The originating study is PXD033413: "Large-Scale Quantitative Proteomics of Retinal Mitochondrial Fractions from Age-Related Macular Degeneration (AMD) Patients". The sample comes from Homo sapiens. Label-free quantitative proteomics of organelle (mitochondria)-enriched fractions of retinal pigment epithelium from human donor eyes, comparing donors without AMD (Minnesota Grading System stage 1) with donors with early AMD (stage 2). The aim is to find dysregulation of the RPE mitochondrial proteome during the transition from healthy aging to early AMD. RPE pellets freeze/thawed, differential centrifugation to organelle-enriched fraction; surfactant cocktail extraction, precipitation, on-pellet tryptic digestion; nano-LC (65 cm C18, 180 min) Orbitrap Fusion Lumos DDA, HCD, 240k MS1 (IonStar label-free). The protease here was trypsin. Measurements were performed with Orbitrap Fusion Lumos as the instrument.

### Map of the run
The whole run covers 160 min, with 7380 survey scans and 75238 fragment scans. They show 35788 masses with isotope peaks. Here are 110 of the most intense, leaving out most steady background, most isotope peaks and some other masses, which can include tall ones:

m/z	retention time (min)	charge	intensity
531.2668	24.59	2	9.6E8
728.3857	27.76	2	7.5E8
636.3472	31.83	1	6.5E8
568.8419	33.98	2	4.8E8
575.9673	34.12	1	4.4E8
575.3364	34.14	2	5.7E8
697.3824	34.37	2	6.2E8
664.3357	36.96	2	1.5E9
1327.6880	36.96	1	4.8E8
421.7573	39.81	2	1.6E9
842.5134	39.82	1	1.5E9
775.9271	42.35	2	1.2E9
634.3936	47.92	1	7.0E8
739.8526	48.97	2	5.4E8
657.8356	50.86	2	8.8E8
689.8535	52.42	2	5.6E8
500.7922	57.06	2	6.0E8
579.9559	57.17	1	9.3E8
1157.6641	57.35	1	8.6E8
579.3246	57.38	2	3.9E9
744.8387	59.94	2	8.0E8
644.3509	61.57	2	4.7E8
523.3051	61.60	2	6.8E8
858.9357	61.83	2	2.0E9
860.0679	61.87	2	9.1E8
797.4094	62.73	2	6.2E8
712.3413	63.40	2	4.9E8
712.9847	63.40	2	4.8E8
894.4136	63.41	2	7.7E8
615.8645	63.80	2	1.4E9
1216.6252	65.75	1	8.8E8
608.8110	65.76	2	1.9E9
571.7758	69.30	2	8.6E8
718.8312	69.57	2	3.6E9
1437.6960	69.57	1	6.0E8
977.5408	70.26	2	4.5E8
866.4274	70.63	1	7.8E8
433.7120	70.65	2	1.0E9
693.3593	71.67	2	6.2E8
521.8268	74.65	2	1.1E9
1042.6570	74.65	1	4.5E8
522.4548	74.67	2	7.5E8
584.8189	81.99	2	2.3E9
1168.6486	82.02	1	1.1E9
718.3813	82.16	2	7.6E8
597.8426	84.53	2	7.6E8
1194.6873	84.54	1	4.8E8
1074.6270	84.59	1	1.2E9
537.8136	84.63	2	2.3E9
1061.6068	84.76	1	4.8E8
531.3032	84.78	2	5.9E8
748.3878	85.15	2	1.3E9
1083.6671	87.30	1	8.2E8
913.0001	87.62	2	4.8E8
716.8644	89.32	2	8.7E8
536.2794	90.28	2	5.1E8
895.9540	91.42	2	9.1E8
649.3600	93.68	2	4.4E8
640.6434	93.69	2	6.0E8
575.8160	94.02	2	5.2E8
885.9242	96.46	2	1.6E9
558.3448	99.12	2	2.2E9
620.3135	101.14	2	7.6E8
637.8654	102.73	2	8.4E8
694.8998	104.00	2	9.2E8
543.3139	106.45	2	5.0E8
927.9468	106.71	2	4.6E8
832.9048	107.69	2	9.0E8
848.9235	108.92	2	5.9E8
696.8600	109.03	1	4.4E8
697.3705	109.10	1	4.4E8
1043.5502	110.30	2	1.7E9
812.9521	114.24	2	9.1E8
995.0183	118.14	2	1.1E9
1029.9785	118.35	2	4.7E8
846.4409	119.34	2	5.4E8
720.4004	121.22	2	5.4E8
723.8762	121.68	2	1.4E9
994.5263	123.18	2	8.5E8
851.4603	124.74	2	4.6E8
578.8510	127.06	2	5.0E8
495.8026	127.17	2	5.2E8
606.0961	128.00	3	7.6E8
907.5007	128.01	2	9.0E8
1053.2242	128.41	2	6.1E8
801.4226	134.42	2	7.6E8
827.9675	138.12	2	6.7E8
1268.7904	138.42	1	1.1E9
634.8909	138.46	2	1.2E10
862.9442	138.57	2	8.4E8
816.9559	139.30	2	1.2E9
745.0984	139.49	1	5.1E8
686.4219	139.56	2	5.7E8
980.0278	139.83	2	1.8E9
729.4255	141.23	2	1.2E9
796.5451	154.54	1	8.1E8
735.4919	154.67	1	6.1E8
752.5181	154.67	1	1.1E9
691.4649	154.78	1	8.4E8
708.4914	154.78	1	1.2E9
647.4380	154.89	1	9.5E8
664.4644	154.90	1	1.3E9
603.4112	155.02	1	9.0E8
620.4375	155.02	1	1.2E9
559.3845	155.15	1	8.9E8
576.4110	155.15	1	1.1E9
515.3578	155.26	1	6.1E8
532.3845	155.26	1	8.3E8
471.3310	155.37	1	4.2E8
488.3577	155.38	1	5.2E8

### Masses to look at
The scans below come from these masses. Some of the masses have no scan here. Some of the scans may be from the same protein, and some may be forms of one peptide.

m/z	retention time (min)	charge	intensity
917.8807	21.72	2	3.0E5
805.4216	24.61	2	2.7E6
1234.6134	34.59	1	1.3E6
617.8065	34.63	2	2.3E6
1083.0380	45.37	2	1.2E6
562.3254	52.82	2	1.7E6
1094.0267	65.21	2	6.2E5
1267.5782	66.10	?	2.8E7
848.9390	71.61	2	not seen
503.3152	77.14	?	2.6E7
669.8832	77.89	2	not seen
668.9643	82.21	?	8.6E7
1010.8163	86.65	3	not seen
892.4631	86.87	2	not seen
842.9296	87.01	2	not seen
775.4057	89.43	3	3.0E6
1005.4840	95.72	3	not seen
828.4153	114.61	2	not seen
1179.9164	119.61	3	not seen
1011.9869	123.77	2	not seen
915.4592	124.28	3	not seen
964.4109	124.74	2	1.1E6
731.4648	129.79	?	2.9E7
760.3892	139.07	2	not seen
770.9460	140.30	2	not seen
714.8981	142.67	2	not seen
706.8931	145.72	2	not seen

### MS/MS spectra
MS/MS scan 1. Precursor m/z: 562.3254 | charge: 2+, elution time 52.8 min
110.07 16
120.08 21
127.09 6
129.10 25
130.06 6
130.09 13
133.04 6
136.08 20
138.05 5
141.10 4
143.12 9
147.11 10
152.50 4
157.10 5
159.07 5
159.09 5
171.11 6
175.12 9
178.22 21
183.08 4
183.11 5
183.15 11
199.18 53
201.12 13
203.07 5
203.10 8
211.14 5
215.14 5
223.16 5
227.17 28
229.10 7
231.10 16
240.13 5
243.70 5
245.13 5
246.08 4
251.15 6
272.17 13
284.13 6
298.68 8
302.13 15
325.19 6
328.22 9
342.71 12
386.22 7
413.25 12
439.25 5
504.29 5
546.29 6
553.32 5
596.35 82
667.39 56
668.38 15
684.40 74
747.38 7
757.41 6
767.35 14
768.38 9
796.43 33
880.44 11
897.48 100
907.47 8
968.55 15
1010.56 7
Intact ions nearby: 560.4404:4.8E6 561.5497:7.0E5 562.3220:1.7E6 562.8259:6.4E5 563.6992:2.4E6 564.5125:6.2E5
Interpreted peaks:
mz,ion
175.12,y1
183.15,internal-PL-CO
199.18,a2
203.10,internal-TE-CO
211.14,internal-PL
215.14,internal-LT
227.17,b2
231.10,internal-TE
272.17,y2
298.68,y5++
302.13,internal-TEA
325.19,internal-PLN
328.22,b3
439.25,b4-H2O
553.32,prec-H2O++
596.35,y5
667.39,y6
796.43,y7
897.48,y8
1010.56,y9
Peptide call: LLTEAPLNPR 99%

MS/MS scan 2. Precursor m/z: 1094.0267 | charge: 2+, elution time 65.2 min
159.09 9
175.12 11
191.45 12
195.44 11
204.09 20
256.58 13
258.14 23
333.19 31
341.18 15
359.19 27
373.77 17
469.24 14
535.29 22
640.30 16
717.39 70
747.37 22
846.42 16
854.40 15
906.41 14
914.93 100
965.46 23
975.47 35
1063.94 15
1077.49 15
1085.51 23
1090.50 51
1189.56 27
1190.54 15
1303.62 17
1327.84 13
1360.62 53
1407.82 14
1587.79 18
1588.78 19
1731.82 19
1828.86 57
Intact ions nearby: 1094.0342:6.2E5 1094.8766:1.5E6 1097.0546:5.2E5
Interpreted peaks:
mz,ion
175.12,y1
258.14,b3
333.19,y3
341.18,b4-H2O
359.19,b4
717.39,y7
846.42,y8
906.41,y19-NH3++
914.93,y19++
965.46,y20++
975.47,y9
1085.51,prec-NH3++
1090.50,y10
1189.56,y11
1303.62,y12
1360.62,y13
1731.82,y18
1828.86,y19
Peptide call: SGLTPGSGGLGNVDEEPTSVTGR 99%

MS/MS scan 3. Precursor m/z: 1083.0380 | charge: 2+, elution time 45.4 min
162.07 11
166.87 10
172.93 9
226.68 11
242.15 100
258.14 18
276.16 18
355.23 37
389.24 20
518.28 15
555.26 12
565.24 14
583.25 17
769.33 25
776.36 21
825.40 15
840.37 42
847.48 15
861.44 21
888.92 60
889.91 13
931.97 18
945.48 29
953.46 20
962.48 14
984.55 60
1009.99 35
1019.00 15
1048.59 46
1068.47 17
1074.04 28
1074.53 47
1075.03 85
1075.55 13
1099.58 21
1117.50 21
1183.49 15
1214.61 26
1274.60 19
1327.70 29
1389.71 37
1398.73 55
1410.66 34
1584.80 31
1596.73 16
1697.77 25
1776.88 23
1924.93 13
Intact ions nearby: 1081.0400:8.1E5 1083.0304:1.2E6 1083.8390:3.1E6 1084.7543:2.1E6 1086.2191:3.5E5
Interpreted peaks:
mz,ion
242.15,b2
258.14,y2-H2O
276.16,y2
355.23,b3
389.24,y3
518.28,y4
776.36,y6
840.37,y14-H2O++
888.92,b15++
945.48,b16++
953.46,y16-H2O++
962.48,y16++
1009.99,b17++
1048.59,b9
1074.04,prec-H2O++
1074.53,prec-NH3++
1075.03,prec-NH3++ M+1
1117.50,y9
1389.71,b12
1410.66,y11
1596.73,y13
1697.77,y14
Peptide call: LQLLTGEHRPEDEEELEK 99%
Another precursor seems to contribute: SGVSDHWALDDHHALHLTR, 2+, precursor 1084.02. Ions: b6 583.25, b7 769.33, y8 984.55, b10 1068.47, y9 1099.58, y10 1214.61, y11 1327.70, y12 1398.73, y13 1584.80

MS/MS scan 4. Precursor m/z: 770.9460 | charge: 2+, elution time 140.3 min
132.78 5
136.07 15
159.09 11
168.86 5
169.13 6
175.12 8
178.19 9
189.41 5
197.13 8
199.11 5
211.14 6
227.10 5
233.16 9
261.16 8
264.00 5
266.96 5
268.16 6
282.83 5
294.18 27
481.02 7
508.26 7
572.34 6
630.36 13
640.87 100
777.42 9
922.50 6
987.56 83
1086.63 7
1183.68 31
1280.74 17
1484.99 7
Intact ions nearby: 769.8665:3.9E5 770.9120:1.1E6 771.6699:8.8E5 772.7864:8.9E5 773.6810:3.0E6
Interpreted peaks:
mz,ion
169.13,internal-PV-CO
175.12,y1
197.13,internal-PV
211.14,internal-PL
233.16,a2
261.16,b2
268.16,internal-AVP
294.18,internal-PPV
630.36,y6
640.87,y12++
777.42,y7
987.56,y9
1086.63,y10
1183.68,y11
1280.74,y12
Peptide call: LFPPVPLFTAVPSR 99%

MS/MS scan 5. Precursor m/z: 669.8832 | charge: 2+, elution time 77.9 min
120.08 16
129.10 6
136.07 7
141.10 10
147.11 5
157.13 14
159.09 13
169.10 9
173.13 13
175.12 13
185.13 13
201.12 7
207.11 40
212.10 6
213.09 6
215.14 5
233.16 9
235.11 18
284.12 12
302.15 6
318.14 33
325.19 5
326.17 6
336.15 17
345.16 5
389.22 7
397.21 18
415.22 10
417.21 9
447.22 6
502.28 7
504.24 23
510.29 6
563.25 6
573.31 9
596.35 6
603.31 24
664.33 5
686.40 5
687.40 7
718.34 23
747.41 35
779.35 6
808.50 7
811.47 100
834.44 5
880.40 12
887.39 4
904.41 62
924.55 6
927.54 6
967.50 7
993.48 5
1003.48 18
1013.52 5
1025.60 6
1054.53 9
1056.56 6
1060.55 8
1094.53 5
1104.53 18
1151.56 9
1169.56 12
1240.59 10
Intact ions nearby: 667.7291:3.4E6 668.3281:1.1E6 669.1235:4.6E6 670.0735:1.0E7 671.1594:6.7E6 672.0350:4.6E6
Interpreted peaks:
mz,ion
157.13,a2
175.12,y1
185.13,b2
326.17,internal-PVE
397.21,b4-H2O
415.22,b4
510.29,b5-H2O
811.47,y7
924.55,y8
1025.60,y9
Peptide call: ALETIPITPVER 90%

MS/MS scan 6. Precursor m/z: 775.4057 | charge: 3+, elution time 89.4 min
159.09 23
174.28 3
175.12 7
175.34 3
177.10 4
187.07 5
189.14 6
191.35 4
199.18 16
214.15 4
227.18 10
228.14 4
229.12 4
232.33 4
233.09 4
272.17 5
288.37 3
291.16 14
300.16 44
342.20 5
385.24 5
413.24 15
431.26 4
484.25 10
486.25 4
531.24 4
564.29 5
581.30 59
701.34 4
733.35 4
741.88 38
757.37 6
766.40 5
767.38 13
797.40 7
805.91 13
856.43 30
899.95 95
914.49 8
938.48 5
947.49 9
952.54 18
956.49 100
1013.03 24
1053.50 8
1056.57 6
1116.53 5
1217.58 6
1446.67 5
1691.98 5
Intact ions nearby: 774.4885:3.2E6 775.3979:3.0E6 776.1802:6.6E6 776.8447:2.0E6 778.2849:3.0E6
Interpreted peaks:
mz,ion
175.12,y1
187.07,b2
199.18,internal-LL-CO
227.18,internal-LL
229.12,internal-DL
300.16,b3
342.20,internal-DLL
385.24,a4
413.24,b4
431.26,y3
741.88,y13++
797.40,y14-NH3++
805.91,y14++
856.43,y15++
899.95,y16++
914.49,y8
938.48,b18-H2O++
947.49,b18++
956.49,y17++
1013.03,y18++
Peptide call: ADLLLSTQPGREEGSPLELE(me)R 65%; alternatively ADLLLSTQPGREEGSPLELER(me) 20%; alternatively ADLLLSTQPGREEGSPLE(me)LER 5%; alternatively none of these 10%
Localization is not certain.

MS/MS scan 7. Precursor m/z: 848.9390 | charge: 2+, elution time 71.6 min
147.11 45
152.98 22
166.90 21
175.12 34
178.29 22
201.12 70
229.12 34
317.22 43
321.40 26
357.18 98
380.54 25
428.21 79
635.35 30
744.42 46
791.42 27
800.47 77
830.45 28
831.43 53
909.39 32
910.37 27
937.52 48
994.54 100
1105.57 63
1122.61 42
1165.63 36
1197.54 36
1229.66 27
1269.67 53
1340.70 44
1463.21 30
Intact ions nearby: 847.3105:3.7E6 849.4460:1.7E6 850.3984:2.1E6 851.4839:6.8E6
Interpreted peaks:
mz,ion
147.11,y1
201.12,a2
229.12,b2
317.22,y3
357.18,b3
428.21,b4
635.35,y13++
791.42,y16++
800.47,y9
937.52,y10
994.54,y11
1105.57,y12-NH3
1122.61,y12
1269.67,y13
1340.70,y14
Peptide call: DLQAFQGHGAGNLAGLK 99%

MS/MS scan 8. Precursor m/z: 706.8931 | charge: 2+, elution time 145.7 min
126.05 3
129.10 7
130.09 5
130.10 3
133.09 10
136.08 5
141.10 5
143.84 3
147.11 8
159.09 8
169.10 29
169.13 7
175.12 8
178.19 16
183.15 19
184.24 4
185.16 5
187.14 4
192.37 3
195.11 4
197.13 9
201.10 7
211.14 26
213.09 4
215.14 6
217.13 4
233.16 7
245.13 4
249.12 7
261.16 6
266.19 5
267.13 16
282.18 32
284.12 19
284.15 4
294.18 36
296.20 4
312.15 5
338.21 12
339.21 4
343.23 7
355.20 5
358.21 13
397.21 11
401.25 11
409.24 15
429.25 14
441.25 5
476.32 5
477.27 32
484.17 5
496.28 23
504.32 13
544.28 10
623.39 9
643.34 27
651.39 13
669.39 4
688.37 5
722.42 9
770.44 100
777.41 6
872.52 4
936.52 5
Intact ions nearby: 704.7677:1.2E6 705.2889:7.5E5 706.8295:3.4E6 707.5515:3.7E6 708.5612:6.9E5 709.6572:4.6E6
Interpreted peaks:
mz,ion
249.12,y2-H2O
267.13,y2
282.18,internal-PAL
284.12,internal-DPA
294.18,internal-PPV
312.15,b3
358.21,internal-LFP
397.21,internal-DPAL
429.25,internal-PALF
441.25,internal-FPPV
477.27,y4
496.28,b5
504.32,internal-PPVPL
643.34,b6
651.39,internal-PPVPLF
770.44,y7
936.52,b9
Peptide call: VDPALFPPVPLFT 75%; alternatively none of these 25%

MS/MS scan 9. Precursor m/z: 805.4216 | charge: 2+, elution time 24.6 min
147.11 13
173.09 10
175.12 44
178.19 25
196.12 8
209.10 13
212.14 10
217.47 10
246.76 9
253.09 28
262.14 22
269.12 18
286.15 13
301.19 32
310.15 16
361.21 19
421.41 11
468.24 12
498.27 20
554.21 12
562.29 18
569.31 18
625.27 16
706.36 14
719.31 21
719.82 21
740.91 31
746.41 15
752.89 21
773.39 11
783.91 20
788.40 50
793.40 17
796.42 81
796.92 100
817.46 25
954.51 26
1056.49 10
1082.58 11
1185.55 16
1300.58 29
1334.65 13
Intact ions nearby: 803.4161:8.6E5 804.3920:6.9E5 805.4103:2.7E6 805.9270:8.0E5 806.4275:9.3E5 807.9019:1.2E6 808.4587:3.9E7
Interpreted peaks:
mz,ion
175.12,y1
209.10,internal-HA
269.12,b2-NH3
286.15,b2
468.24,b8++
562.29,y6
740.91,y14++
746.41,y8
793.40,b6
796.42,prec-H2O++
796.92,prec-NH3++
817.46,y9
954.51,y10
1082.58,y11
Peptide call: ERELQHAALGGTATR 99%
Another precursor seems to contribute: TAHDEYWHAHVDK, 2+, precursor 804.86. Ions: y1 147.11, b2 173.09, y2 262.14, b3 310.15, y3 361.21, y4 498.27, y5 569.31, y6 706.36

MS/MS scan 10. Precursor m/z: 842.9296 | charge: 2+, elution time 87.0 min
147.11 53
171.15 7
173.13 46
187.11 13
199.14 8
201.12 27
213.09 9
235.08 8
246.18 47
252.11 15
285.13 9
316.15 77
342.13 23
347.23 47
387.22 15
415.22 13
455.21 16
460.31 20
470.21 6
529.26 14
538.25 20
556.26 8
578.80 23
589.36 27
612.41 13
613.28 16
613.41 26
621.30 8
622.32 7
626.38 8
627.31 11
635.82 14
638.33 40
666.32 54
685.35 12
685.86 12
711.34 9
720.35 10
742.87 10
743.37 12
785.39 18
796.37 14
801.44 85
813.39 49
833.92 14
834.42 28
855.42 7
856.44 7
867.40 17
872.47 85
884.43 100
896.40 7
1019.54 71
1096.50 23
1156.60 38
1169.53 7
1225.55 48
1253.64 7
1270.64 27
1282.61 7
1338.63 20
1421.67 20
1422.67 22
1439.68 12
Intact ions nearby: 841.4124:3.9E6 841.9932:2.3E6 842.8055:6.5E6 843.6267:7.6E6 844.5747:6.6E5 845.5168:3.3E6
Interpreted peaks:
mz,ion
147.11,y1
173.13,a2
201.12,b2
213.09,internal-PD
246.18,y2
252.11,internal-NH
285.13,internal-HF
316.15,b3
342.13,internal-PDE
347.23,y3
387.22,a4
415.22,b4
455.21,internal-PDEL
460.31,y4
470.21,internal-NHFA
529.26,b5
556.26,internal-PDELT
578.80,y10++
589.36,y5
613.28,b11++
627.31,y11-NH3++
635.82,y11++
638.33,a6
666.32,b6
685.35,y12++
685.86,y12++ M+1
711.34,b13-H2O++
742.87,y13++
743.37,y13++ M+1
785.39,a7
796.37,b7-NH3
801.44,y7
813.39,b7
833.92,prec-H2O++
834.42,prec-NH3++
867.40,b8-NH3
872.47,y8
884.43,b8
1019.54,y9
1096.50,b10
1156.60,y10
1225.55,b11
1270.64,y11
1338.63,b12
1421.67,b13-H2O
1422.67,b13-H2O M+1
1439.68,b13
Peptide call: SLDVNHFAPDELTVK 99%

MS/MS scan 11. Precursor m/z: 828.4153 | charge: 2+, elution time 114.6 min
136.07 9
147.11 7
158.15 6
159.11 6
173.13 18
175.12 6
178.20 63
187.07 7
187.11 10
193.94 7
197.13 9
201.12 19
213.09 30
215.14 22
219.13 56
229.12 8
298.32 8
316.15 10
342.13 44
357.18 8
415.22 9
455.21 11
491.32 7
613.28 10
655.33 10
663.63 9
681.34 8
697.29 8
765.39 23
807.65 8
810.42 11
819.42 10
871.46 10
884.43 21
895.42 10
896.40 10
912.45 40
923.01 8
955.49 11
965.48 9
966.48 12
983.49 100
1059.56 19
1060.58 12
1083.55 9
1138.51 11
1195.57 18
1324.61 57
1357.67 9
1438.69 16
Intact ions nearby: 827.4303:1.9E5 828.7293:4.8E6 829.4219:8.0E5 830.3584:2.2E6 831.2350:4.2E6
Interpreted peaks:
mz,ion
159.11,a2
187.11,b2
197.13,internal-LT-H2O
201.12,y2-H2O
213.09,internal-PD
215.14,internal-LT
219.13,y2
229.12,internal-LD
316.15,internal-SLD
342.13,internal-PDE
415.22,b4
455.21,internal-PDEL
655.33,y6-H2O
765.39,b7
912.45,b8
955.49,a9
965.48,b9-H2O
983.49,b9
1195.57,b11
1324.61,b12
Peptide call: VSLDVNHFAPDELTV 99%

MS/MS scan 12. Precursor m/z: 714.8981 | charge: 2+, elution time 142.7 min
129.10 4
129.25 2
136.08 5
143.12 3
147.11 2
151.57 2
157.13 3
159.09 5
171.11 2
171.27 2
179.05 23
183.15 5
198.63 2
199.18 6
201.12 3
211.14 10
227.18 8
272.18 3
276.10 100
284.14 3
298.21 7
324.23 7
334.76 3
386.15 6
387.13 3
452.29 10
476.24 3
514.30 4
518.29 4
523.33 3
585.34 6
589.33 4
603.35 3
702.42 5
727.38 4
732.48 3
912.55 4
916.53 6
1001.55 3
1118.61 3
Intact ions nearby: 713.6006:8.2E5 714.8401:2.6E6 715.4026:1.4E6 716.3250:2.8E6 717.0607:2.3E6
Interpreted peaks:
mz,ion
143.12,internal-AV-CO
171.11,internal-AV
179.05,y1
183.15,internal-PL-CO
199.18,a2
211.14,internal-PL
227.18,b2
276.10,y2
298.21,b3
324.23,internal-PLI
386.15,y3-H2O
387.13,y3-NH3
452.29,internal-PLIQ
702.42,b7
727.38,y6
912.55,b9
Peptide call: ILAVSFAPLIQPC(cam) 99%

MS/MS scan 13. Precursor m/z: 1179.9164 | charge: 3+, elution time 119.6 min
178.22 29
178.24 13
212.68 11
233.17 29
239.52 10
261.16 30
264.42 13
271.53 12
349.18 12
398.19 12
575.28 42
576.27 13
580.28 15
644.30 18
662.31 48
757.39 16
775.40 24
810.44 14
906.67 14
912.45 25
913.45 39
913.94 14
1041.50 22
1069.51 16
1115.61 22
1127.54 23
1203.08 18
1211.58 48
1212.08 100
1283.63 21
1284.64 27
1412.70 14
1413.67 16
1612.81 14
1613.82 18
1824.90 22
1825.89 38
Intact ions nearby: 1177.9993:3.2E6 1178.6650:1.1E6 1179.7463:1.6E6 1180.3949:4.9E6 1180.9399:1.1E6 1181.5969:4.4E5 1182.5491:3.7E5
Interpreted peaks:
mz,ion
233.17,a2
261.16,b2
349.18,y3
575.28,y5
644.30,y6-H2O
662.31,y6
757.39,b7-H2O
775.40,b7
912.45,y8
913.45,y17++
1041.50,y9
1069.51,y21++
1115.61,b10
1203.08,y24-H2O++
1212.08,y24++
1284.64,y12
1413.67,y13
1825.89,y17
Peptide call: LFLGDQTINLPTSGPGTPDSIEGVSQ(deam)HLSPESSR 60%; alternatively LFLGDQTINLPTSGPGTPDSIEGVSQHLSPESSR with an M+1 precursor 5%; alternatively none of these 35%
The 1 Da shift has two readings: isotope or deamidation.

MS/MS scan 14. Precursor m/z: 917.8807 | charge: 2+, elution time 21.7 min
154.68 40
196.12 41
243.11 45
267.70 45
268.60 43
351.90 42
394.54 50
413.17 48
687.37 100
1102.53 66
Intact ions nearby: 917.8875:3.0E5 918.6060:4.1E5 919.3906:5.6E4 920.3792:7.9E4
Interpreted peaks:
mz,ion
687.37,y6
1102.53,y10
Peptide call: C(cam)PC(cam)DAETDQAPEGEKK 60%; alternatively none of these 40%

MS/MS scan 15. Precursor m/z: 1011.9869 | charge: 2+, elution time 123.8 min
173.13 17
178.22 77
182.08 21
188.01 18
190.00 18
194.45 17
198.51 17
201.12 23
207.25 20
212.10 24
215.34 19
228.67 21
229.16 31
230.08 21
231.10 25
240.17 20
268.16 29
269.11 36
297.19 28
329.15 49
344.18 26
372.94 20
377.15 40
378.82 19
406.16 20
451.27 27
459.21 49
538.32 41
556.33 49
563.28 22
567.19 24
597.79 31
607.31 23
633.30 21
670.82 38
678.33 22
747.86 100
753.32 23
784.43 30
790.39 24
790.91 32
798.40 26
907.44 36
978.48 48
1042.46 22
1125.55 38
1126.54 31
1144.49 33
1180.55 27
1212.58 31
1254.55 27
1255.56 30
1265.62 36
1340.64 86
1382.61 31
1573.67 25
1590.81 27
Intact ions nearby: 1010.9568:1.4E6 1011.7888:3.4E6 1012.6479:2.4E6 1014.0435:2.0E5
Interpreted peaks:
mz,ion
173.13,a2
182.08,y1
201.12,b2
212.10,internal-GPG
268.16,internal-PGL
269.11,y2
451.27,b4
563.28,b10++
597.79,b11-H2O++
670.82,b13++
747.86,b15++
907.44,b8
978.48,b9
1125.55,b10
1212.58,b11
1265.62,b12-H2O
1340.64,b13
Peptide call: SLLHGDFHAFSAGPGLFSY 99%

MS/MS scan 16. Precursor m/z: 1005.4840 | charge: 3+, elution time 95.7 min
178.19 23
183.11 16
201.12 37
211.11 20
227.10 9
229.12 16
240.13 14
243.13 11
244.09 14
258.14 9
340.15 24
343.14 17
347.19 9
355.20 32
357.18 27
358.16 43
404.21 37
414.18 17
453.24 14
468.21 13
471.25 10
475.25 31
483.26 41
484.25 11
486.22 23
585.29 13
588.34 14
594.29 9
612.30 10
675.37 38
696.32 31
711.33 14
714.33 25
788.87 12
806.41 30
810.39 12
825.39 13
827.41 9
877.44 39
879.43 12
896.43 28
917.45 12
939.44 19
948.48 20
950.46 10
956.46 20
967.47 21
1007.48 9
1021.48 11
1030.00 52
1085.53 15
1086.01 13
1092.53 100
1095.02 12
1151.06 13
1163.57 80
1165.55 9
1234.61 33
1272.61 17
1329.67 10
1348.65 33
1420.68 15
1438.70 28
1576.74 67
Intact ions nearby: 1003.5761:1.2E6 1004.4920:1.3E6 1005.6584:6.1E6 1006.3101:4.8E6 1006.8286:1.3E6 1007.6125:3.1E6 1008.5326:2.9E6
Interpreted peaks:
mz,ion
201.12,a2
211.11,b2-H2O
227.10,internal-EP
229.12,b2
243.13,internal-EL
244.09,internal-NE
258.14,y2-H2O
340.15,b3-H2O
343.14,internal-PMN
347.19,y3
355.20,internal-PEK
357.18,internal-ELN
358.16,b3
404.21,y4
414.18,internal-PMNA
453.24,b4-H2O
471.25,b4
475.25,y5
483.26,internal-PEKQ
486.22,internal-ELNE
585.29,b5
588.34,y6
675.37,y7
696.32,b6-H2O
711.33,b12-NH3++
714.33,b6
788.87,y17++
806.41,y8
810.39,b7-NH3
825.39,b14-NH3++
827.41,b7
877.44,y9
939.44,b8-NH3
948.48,y10
956.46,b8
1021.48,y21-NH3++
1030.00,y21++
1085.53,y22-H2O++
1086.01,y22-NH3++
1092.53,y12
1151.06,y23++
1163.57,y13
1234.61,y14
1272.61,y25++
1348.65,y15
1420.68,b12-H2O
1438.70,b12
1576.74,y17
Peptide call: EVELNELEPEKQPMNAASGAAMSLAGAEK 99%

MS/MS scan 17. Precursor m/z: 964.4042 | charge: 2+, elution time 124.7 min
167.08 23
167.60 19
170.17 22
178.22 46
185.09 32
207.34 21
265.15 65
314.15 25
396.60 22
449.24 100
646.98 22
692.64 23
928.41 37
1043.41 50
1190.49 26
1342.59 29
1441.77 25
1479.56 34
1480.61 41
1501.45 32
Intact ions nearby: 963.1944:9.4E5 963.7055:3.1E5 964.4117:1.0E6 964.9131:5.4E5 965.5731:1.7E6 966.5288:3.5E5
Interpreted peaks:
mz,ion
265.15,y2
449.24,y4
928.41,b8
1190.49,b10
1479.56,b12
Peptide call: TSDSFDKFDFC(cam)EPSFV 90%

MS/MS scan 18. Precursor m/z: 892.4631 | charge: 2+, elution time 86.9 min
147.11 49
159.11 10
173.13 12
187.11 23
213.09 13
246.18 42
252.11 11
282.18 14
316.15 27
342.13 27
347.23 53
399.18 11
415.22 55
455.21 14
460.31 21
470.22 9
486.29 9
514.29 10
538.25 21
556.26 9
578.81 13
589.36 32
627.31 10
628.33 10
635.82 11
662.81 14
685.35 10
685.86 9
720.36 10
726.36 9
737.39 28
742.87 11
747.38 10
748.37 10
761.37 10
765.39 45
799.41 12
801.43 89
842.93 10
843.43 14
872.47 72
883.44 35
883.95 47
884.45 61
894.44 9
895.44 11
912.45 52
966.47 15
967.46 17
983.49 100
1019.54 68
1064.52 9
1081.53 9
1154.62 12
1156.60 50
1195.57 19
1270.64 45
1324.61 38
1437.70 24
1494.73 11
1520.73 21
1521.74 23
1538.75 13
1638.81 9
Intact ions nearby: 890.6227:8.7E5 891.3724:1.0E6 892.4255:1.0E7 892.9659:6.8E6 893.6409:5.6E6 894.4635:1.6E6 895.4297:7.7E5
Relative to scan 10, the neutral mass is about 99.07 Da heavier. Recurring here: that scan's y7, y8, y9, y10, y10++, y11, y11++ and y13++. Moved by the same mass: that scan's b3 to 415.22 (b4 here), b4 to 514.29 (b5 here), b5 to 628.33 (b6 here), b6 to 765.39 (b7 here), b7 to 912.45 (b8 here).
Interpreted peaks:
mz,ion
147.11,y1
159.11,a2
187.11,b2
213.09,internal-PD
246.18,y2
252.11,internal-NH
282.18,b3-H2O
316.15,internal-SLD
342.13,internal-PDE
347.23,y3
399.18,internal-NHF
415.22,b4
455.21,internal-PDEL
460.31,y4
470.22,internal-NHFA
486.29,a5
514.29,b5
556.26,internal-PDELT
578.81,y10++
589.36,y5
627.31,y11-NH3++
628.33,b6
635.82,y11++
662.81,b12++
737.39,a7
742.87,y13++
747.38,b7-H2O
748.37,b7-NH3
761.37,b14-NH3++
765.39,b7
799.41,y14++
801.43,y7
842.93,y15++
843.43,y15++ M+1
872.47,y8
883.95,prec-NH3++
884.45,prec-NH3++ M+1
895.44,b8-NH3
912.45,b8
966.47,b9-NH3
983.49,b9
1019.54,y9
1156.60,y10
1195.57,b11
1270.64,y11
1324.61,b12
1437.70,b13
1520.73,b14-H2O
1521.74,b14-H2O M+1
1538.75,b14
Peptide call: VSLDVNHFAPDELTVK 99%

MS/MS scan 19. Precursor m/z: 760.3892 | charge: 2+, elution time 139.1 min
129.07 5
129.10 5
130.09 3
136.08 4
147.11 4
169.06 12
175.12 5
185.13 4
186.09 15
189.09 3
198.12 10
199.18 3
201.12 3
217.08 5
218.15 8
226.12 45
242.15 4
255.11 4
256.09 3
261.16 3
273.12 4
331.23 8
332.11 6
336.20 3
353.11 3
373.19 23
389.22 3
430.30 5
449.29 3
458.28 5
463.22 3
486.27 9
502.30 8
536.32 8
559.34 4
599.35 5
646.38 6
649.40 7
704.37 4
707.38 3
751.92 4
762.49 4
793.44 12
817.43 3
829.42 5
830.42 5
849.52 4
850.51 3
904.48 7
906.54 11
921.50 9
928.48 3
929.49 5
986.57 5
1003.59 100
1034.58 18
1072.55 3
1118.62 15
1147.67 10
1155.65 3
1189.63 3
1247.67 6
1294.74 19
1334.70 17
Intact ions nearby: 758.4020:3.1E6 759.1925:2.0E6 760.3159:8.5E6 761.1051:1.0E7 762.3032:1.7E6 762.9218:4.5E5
Interpreted peaks:
mz,ion
169.06,b2-NH3
186.09,b2
189.09,internal-SE-CO
201.12,internal-SL
217.08,internal-SE
255.11,b3-H2O
256.09,b3-NH3
261.16,internal-LF
273.12,b3
332.11,internal-SED
336.20,y2
449.29,y3
502.30,y9++
536.32,y4
649.40,y5
762.49,y6
849.52,y7
906.54,y8
986.57,y9-NH3
1003.59,y9
1118.62,y10
1247.67,y11
1334.70,y12
Peptide call: GQSEDPGSLLSLFR(me) 50%; alternatively none of these 50%

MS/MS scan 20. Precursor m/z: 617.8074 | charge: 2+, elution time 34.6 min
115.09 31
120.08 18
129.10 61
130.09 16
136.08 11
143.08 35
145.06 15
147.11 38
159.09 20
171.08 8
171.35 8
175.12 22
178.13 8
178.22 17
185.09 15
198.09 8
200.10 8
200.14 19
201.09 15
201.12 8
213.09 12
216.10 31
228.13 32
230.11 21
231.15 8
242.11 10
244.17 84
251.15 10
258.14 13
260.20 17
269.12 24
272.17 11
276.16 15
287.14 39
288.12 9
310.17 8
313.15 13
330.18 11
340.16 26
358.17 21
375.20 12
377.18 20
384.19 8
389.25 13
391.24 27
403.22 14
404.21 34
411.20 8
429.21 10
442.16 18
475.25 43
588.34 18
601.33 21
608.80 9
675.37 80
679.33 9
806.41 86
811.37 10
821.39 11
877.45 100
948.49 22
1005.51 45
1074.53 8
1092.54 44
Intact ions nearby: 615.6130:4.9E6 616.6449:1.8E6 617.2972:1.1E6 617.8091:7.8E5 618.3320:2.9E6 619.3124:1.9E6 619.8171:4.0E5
Against scan 16, the neutral mass is about 1779.83 Da lighter. Shared peaks include scan 16's y4, y5, y6, y7, y8, y9, y10 and y12.
Interpreted peaks:
mz,ion
115.09,a2
129.10,y1-H2O
130.09,y1-NH3
143.08,b2
145.06,internal-SG
147.11,y1
198.09,internal-ASG-H2O
200.10,internal-GAA
201.09,internal-AE
201.12,internal-SL
216.10,internal-ASG
230.11,b3
258.14,y2-H2O
269.12,b4-H2O
276.16,y2
287.14,b4
330.18,a5
340.16,b5-H2O
358.17,b5
404.21,y4
411.20,b6-H2O
429.21,b6
475.25,y5
588.34,y6
608.80,prec-H2O++
675.37,y7
806.41,y8
877.45,y9
948.49,y10
1005.51,y11
1074.53,y12-H2O
1092.54,y12
Peptide call: AASGAAMSLAGAEK 99%

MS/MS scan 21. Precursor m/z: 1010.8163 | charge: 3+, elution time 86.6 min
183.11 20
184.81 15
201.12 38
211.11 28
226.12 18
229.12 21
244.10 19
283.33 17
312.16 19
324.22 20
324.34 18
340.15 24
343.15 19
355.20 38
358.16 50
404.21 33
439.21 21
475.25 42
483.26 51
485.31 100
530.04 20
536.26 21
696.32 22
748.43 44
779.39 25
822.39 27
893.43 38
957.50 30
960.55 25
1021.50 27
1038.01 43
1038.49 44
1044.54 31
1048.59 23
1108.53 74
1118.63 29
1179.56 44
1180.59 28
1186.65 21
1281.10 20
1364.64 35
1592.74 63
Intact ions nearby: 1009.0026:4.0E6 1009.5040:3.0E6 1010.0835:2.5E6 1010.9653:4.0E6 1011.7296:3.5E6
Compared with scan 16, this peptide measures about 16.00 Da heavier. Shared peaks include scan 16's b2, b3, y4 and y5. Shifted by that mass: scan 16's y8 to 822.39, y9 to 893.43, y12 to 1108.53, y13 to 1179.56, y15 to 1364.64.
Interpreted peaks:
mz,ion
201.12,a2
211.11,b2-H2O
226.12,internal-QP
229.12,b2
340.15,b3-H2O
343.15,internal-PMN
355.20,internal-PEK
358.16,b3
404.21,y4
475.25,y5
483.26,internal-PEKQ
696.32,b6-H2O
822.39,y8
893.43,y9
957.50,y11-CH4SO
1021.50,y11
1038.01,y21++
1108.53,y12
1179.56,y13
1364.64,y15
1592.74,y17
Peptide call: EVELNELEPEKQPMNAASGAAM(ox)SLAGAEK 90%

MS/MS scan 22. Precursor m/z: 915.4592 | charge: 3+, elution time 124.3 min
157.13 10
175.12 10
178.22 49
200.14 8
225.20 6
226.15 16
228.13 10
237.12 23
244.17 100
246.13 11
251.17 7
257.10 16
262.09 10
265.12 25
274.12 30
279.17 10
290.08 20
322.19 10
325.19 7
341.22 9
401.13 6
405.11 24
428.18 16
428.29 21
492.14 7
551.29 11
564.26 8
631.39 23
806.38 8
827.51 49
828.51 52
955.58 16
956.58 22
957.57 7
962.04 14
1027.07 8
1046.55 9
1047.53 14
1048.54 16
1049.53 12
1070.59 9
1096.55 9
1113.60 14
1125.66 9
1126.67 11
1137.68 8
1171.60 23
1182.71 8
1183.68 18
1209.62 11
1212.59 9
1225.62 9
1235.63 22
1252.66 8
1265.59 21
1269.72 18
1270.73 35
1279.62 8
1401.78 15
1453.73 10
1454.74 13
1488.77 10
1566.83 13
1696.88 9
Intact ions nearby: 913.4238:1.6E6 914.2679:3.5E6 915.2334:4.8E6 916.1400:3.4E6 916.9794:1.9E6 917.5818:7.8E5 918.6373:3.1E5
Interpreted peaks: no assignments
Peptide call: unidentified
A peptide near this m/z would explain some peaks: TYYMSGGLQPVPIVFR, 2+, precursor 914.48. Ions: y1 175.12, b2 265.12, y2 322.19, b3 428.18, y5 631.39, y7 827.51, y8 955.58, y11 1182.71, y12 1269.72

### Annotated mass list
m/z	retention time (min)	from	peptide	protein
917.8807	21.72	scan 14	C(cam)PC(cam)DAETDQAPEGEKK (uncertain)	ZDHHC6, if the peptide is right
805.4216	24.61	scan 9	ERELQHAALGGTATR	SCAMP3
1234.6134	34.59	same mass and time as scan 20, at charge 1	AASGAAMSLAGAEK	SLC3A2
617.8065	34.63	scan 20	AASGAAMSLAGAEK	SLC3A2
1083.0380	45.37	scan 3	LQLLTGEHRPEDEEELEK	MTX1
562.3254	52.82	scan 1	LLTEAPLNPR	ACTR1A
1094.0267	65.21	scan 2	SGLTPGSGGLGNVDEEPTSVTGR	BLTP1
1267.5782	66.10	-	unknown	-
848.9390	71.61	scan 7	DLQAFQGHGAGNLAGLK	SLC3A2
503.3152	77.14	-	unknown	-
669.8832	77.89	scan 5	ALETIPITPVER	BLTP1
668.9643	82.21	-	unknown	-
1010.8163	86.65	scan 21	EVELNELEPEKQPMNAASGAAM(ox)SLAGAEK	SLC3A2
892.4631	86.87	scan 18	VSLDVNHFAPDELTVK	HSPB1
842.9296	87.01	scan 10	SLDVNHFAPDELTVK	HSPB1
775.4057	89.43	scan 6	ADLLLSTQPGREEGSPLELE(me)R (site uncertain)	SLC3A2
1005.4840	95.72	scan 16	EVELNELEPEKQPMNAASGAAMSLAGAEK	SLC3A2
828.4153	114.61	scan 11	VSLDVNHFAPDELTV	HSPB1
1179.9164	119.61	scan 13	LFLGDQTINLPTSGPGTPDSIEGVSQ(deam)HLSPESSR (uncertain)	BLTP1, if the peptide is right
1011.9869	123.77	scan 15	SLLHGDFHAFSAGPGLFSY	SLC3A2
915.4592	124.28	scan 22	unknown	-
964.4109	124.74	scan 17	TSDSFDKFDFC(cam)EPSFV	PCMTD2
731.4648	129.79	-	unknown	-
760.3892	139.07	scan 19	GQSEDPGSLLSLFR(me) (uncertain)	SLC3A2, if the peptide is right
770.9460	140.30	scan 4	LFPPVPLFTAVPSR	MOGS
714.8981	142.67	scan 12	ILAVSFAPLIQPC(cam)	PCMTD2
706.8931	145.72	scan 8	VDPALFPPVPLFT (uncertain)	MOGS, if the peptide is right

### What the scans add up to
- Scans 2 and 5: 2 peptides of Bridge-like lipid transfer protein family member 1 (BLTP1, Q2LD37). These scans cover residues 3989-4000 and 4175-4197 of its 5005 residues. Scan 13 may belong here too.
- Scans 6, 7, 15, 16, 20 and 21: 5 peptides of Amino acid transporter heavy chain SLC3A2 (SLC3A2, P08195). These scans cover residues 112-140, 229-245, 535-553 and 593-613 of its 630 residues. Scan 19 may belong here too.
- Scans 10, 11 and 18: 3 peptides of Heat shock protein beta-1 (HSPB1, P04792). These scans cover residues 97-112 of its 205 residues.
- Scans 12 and 17: 2 peptides of Protein-L-isoaspartate O-methyltransferase domain-containing protein 2 (PCMTD2, Q9NV79). These scans cover residues 131-146 and 211-223 of its 361 residues.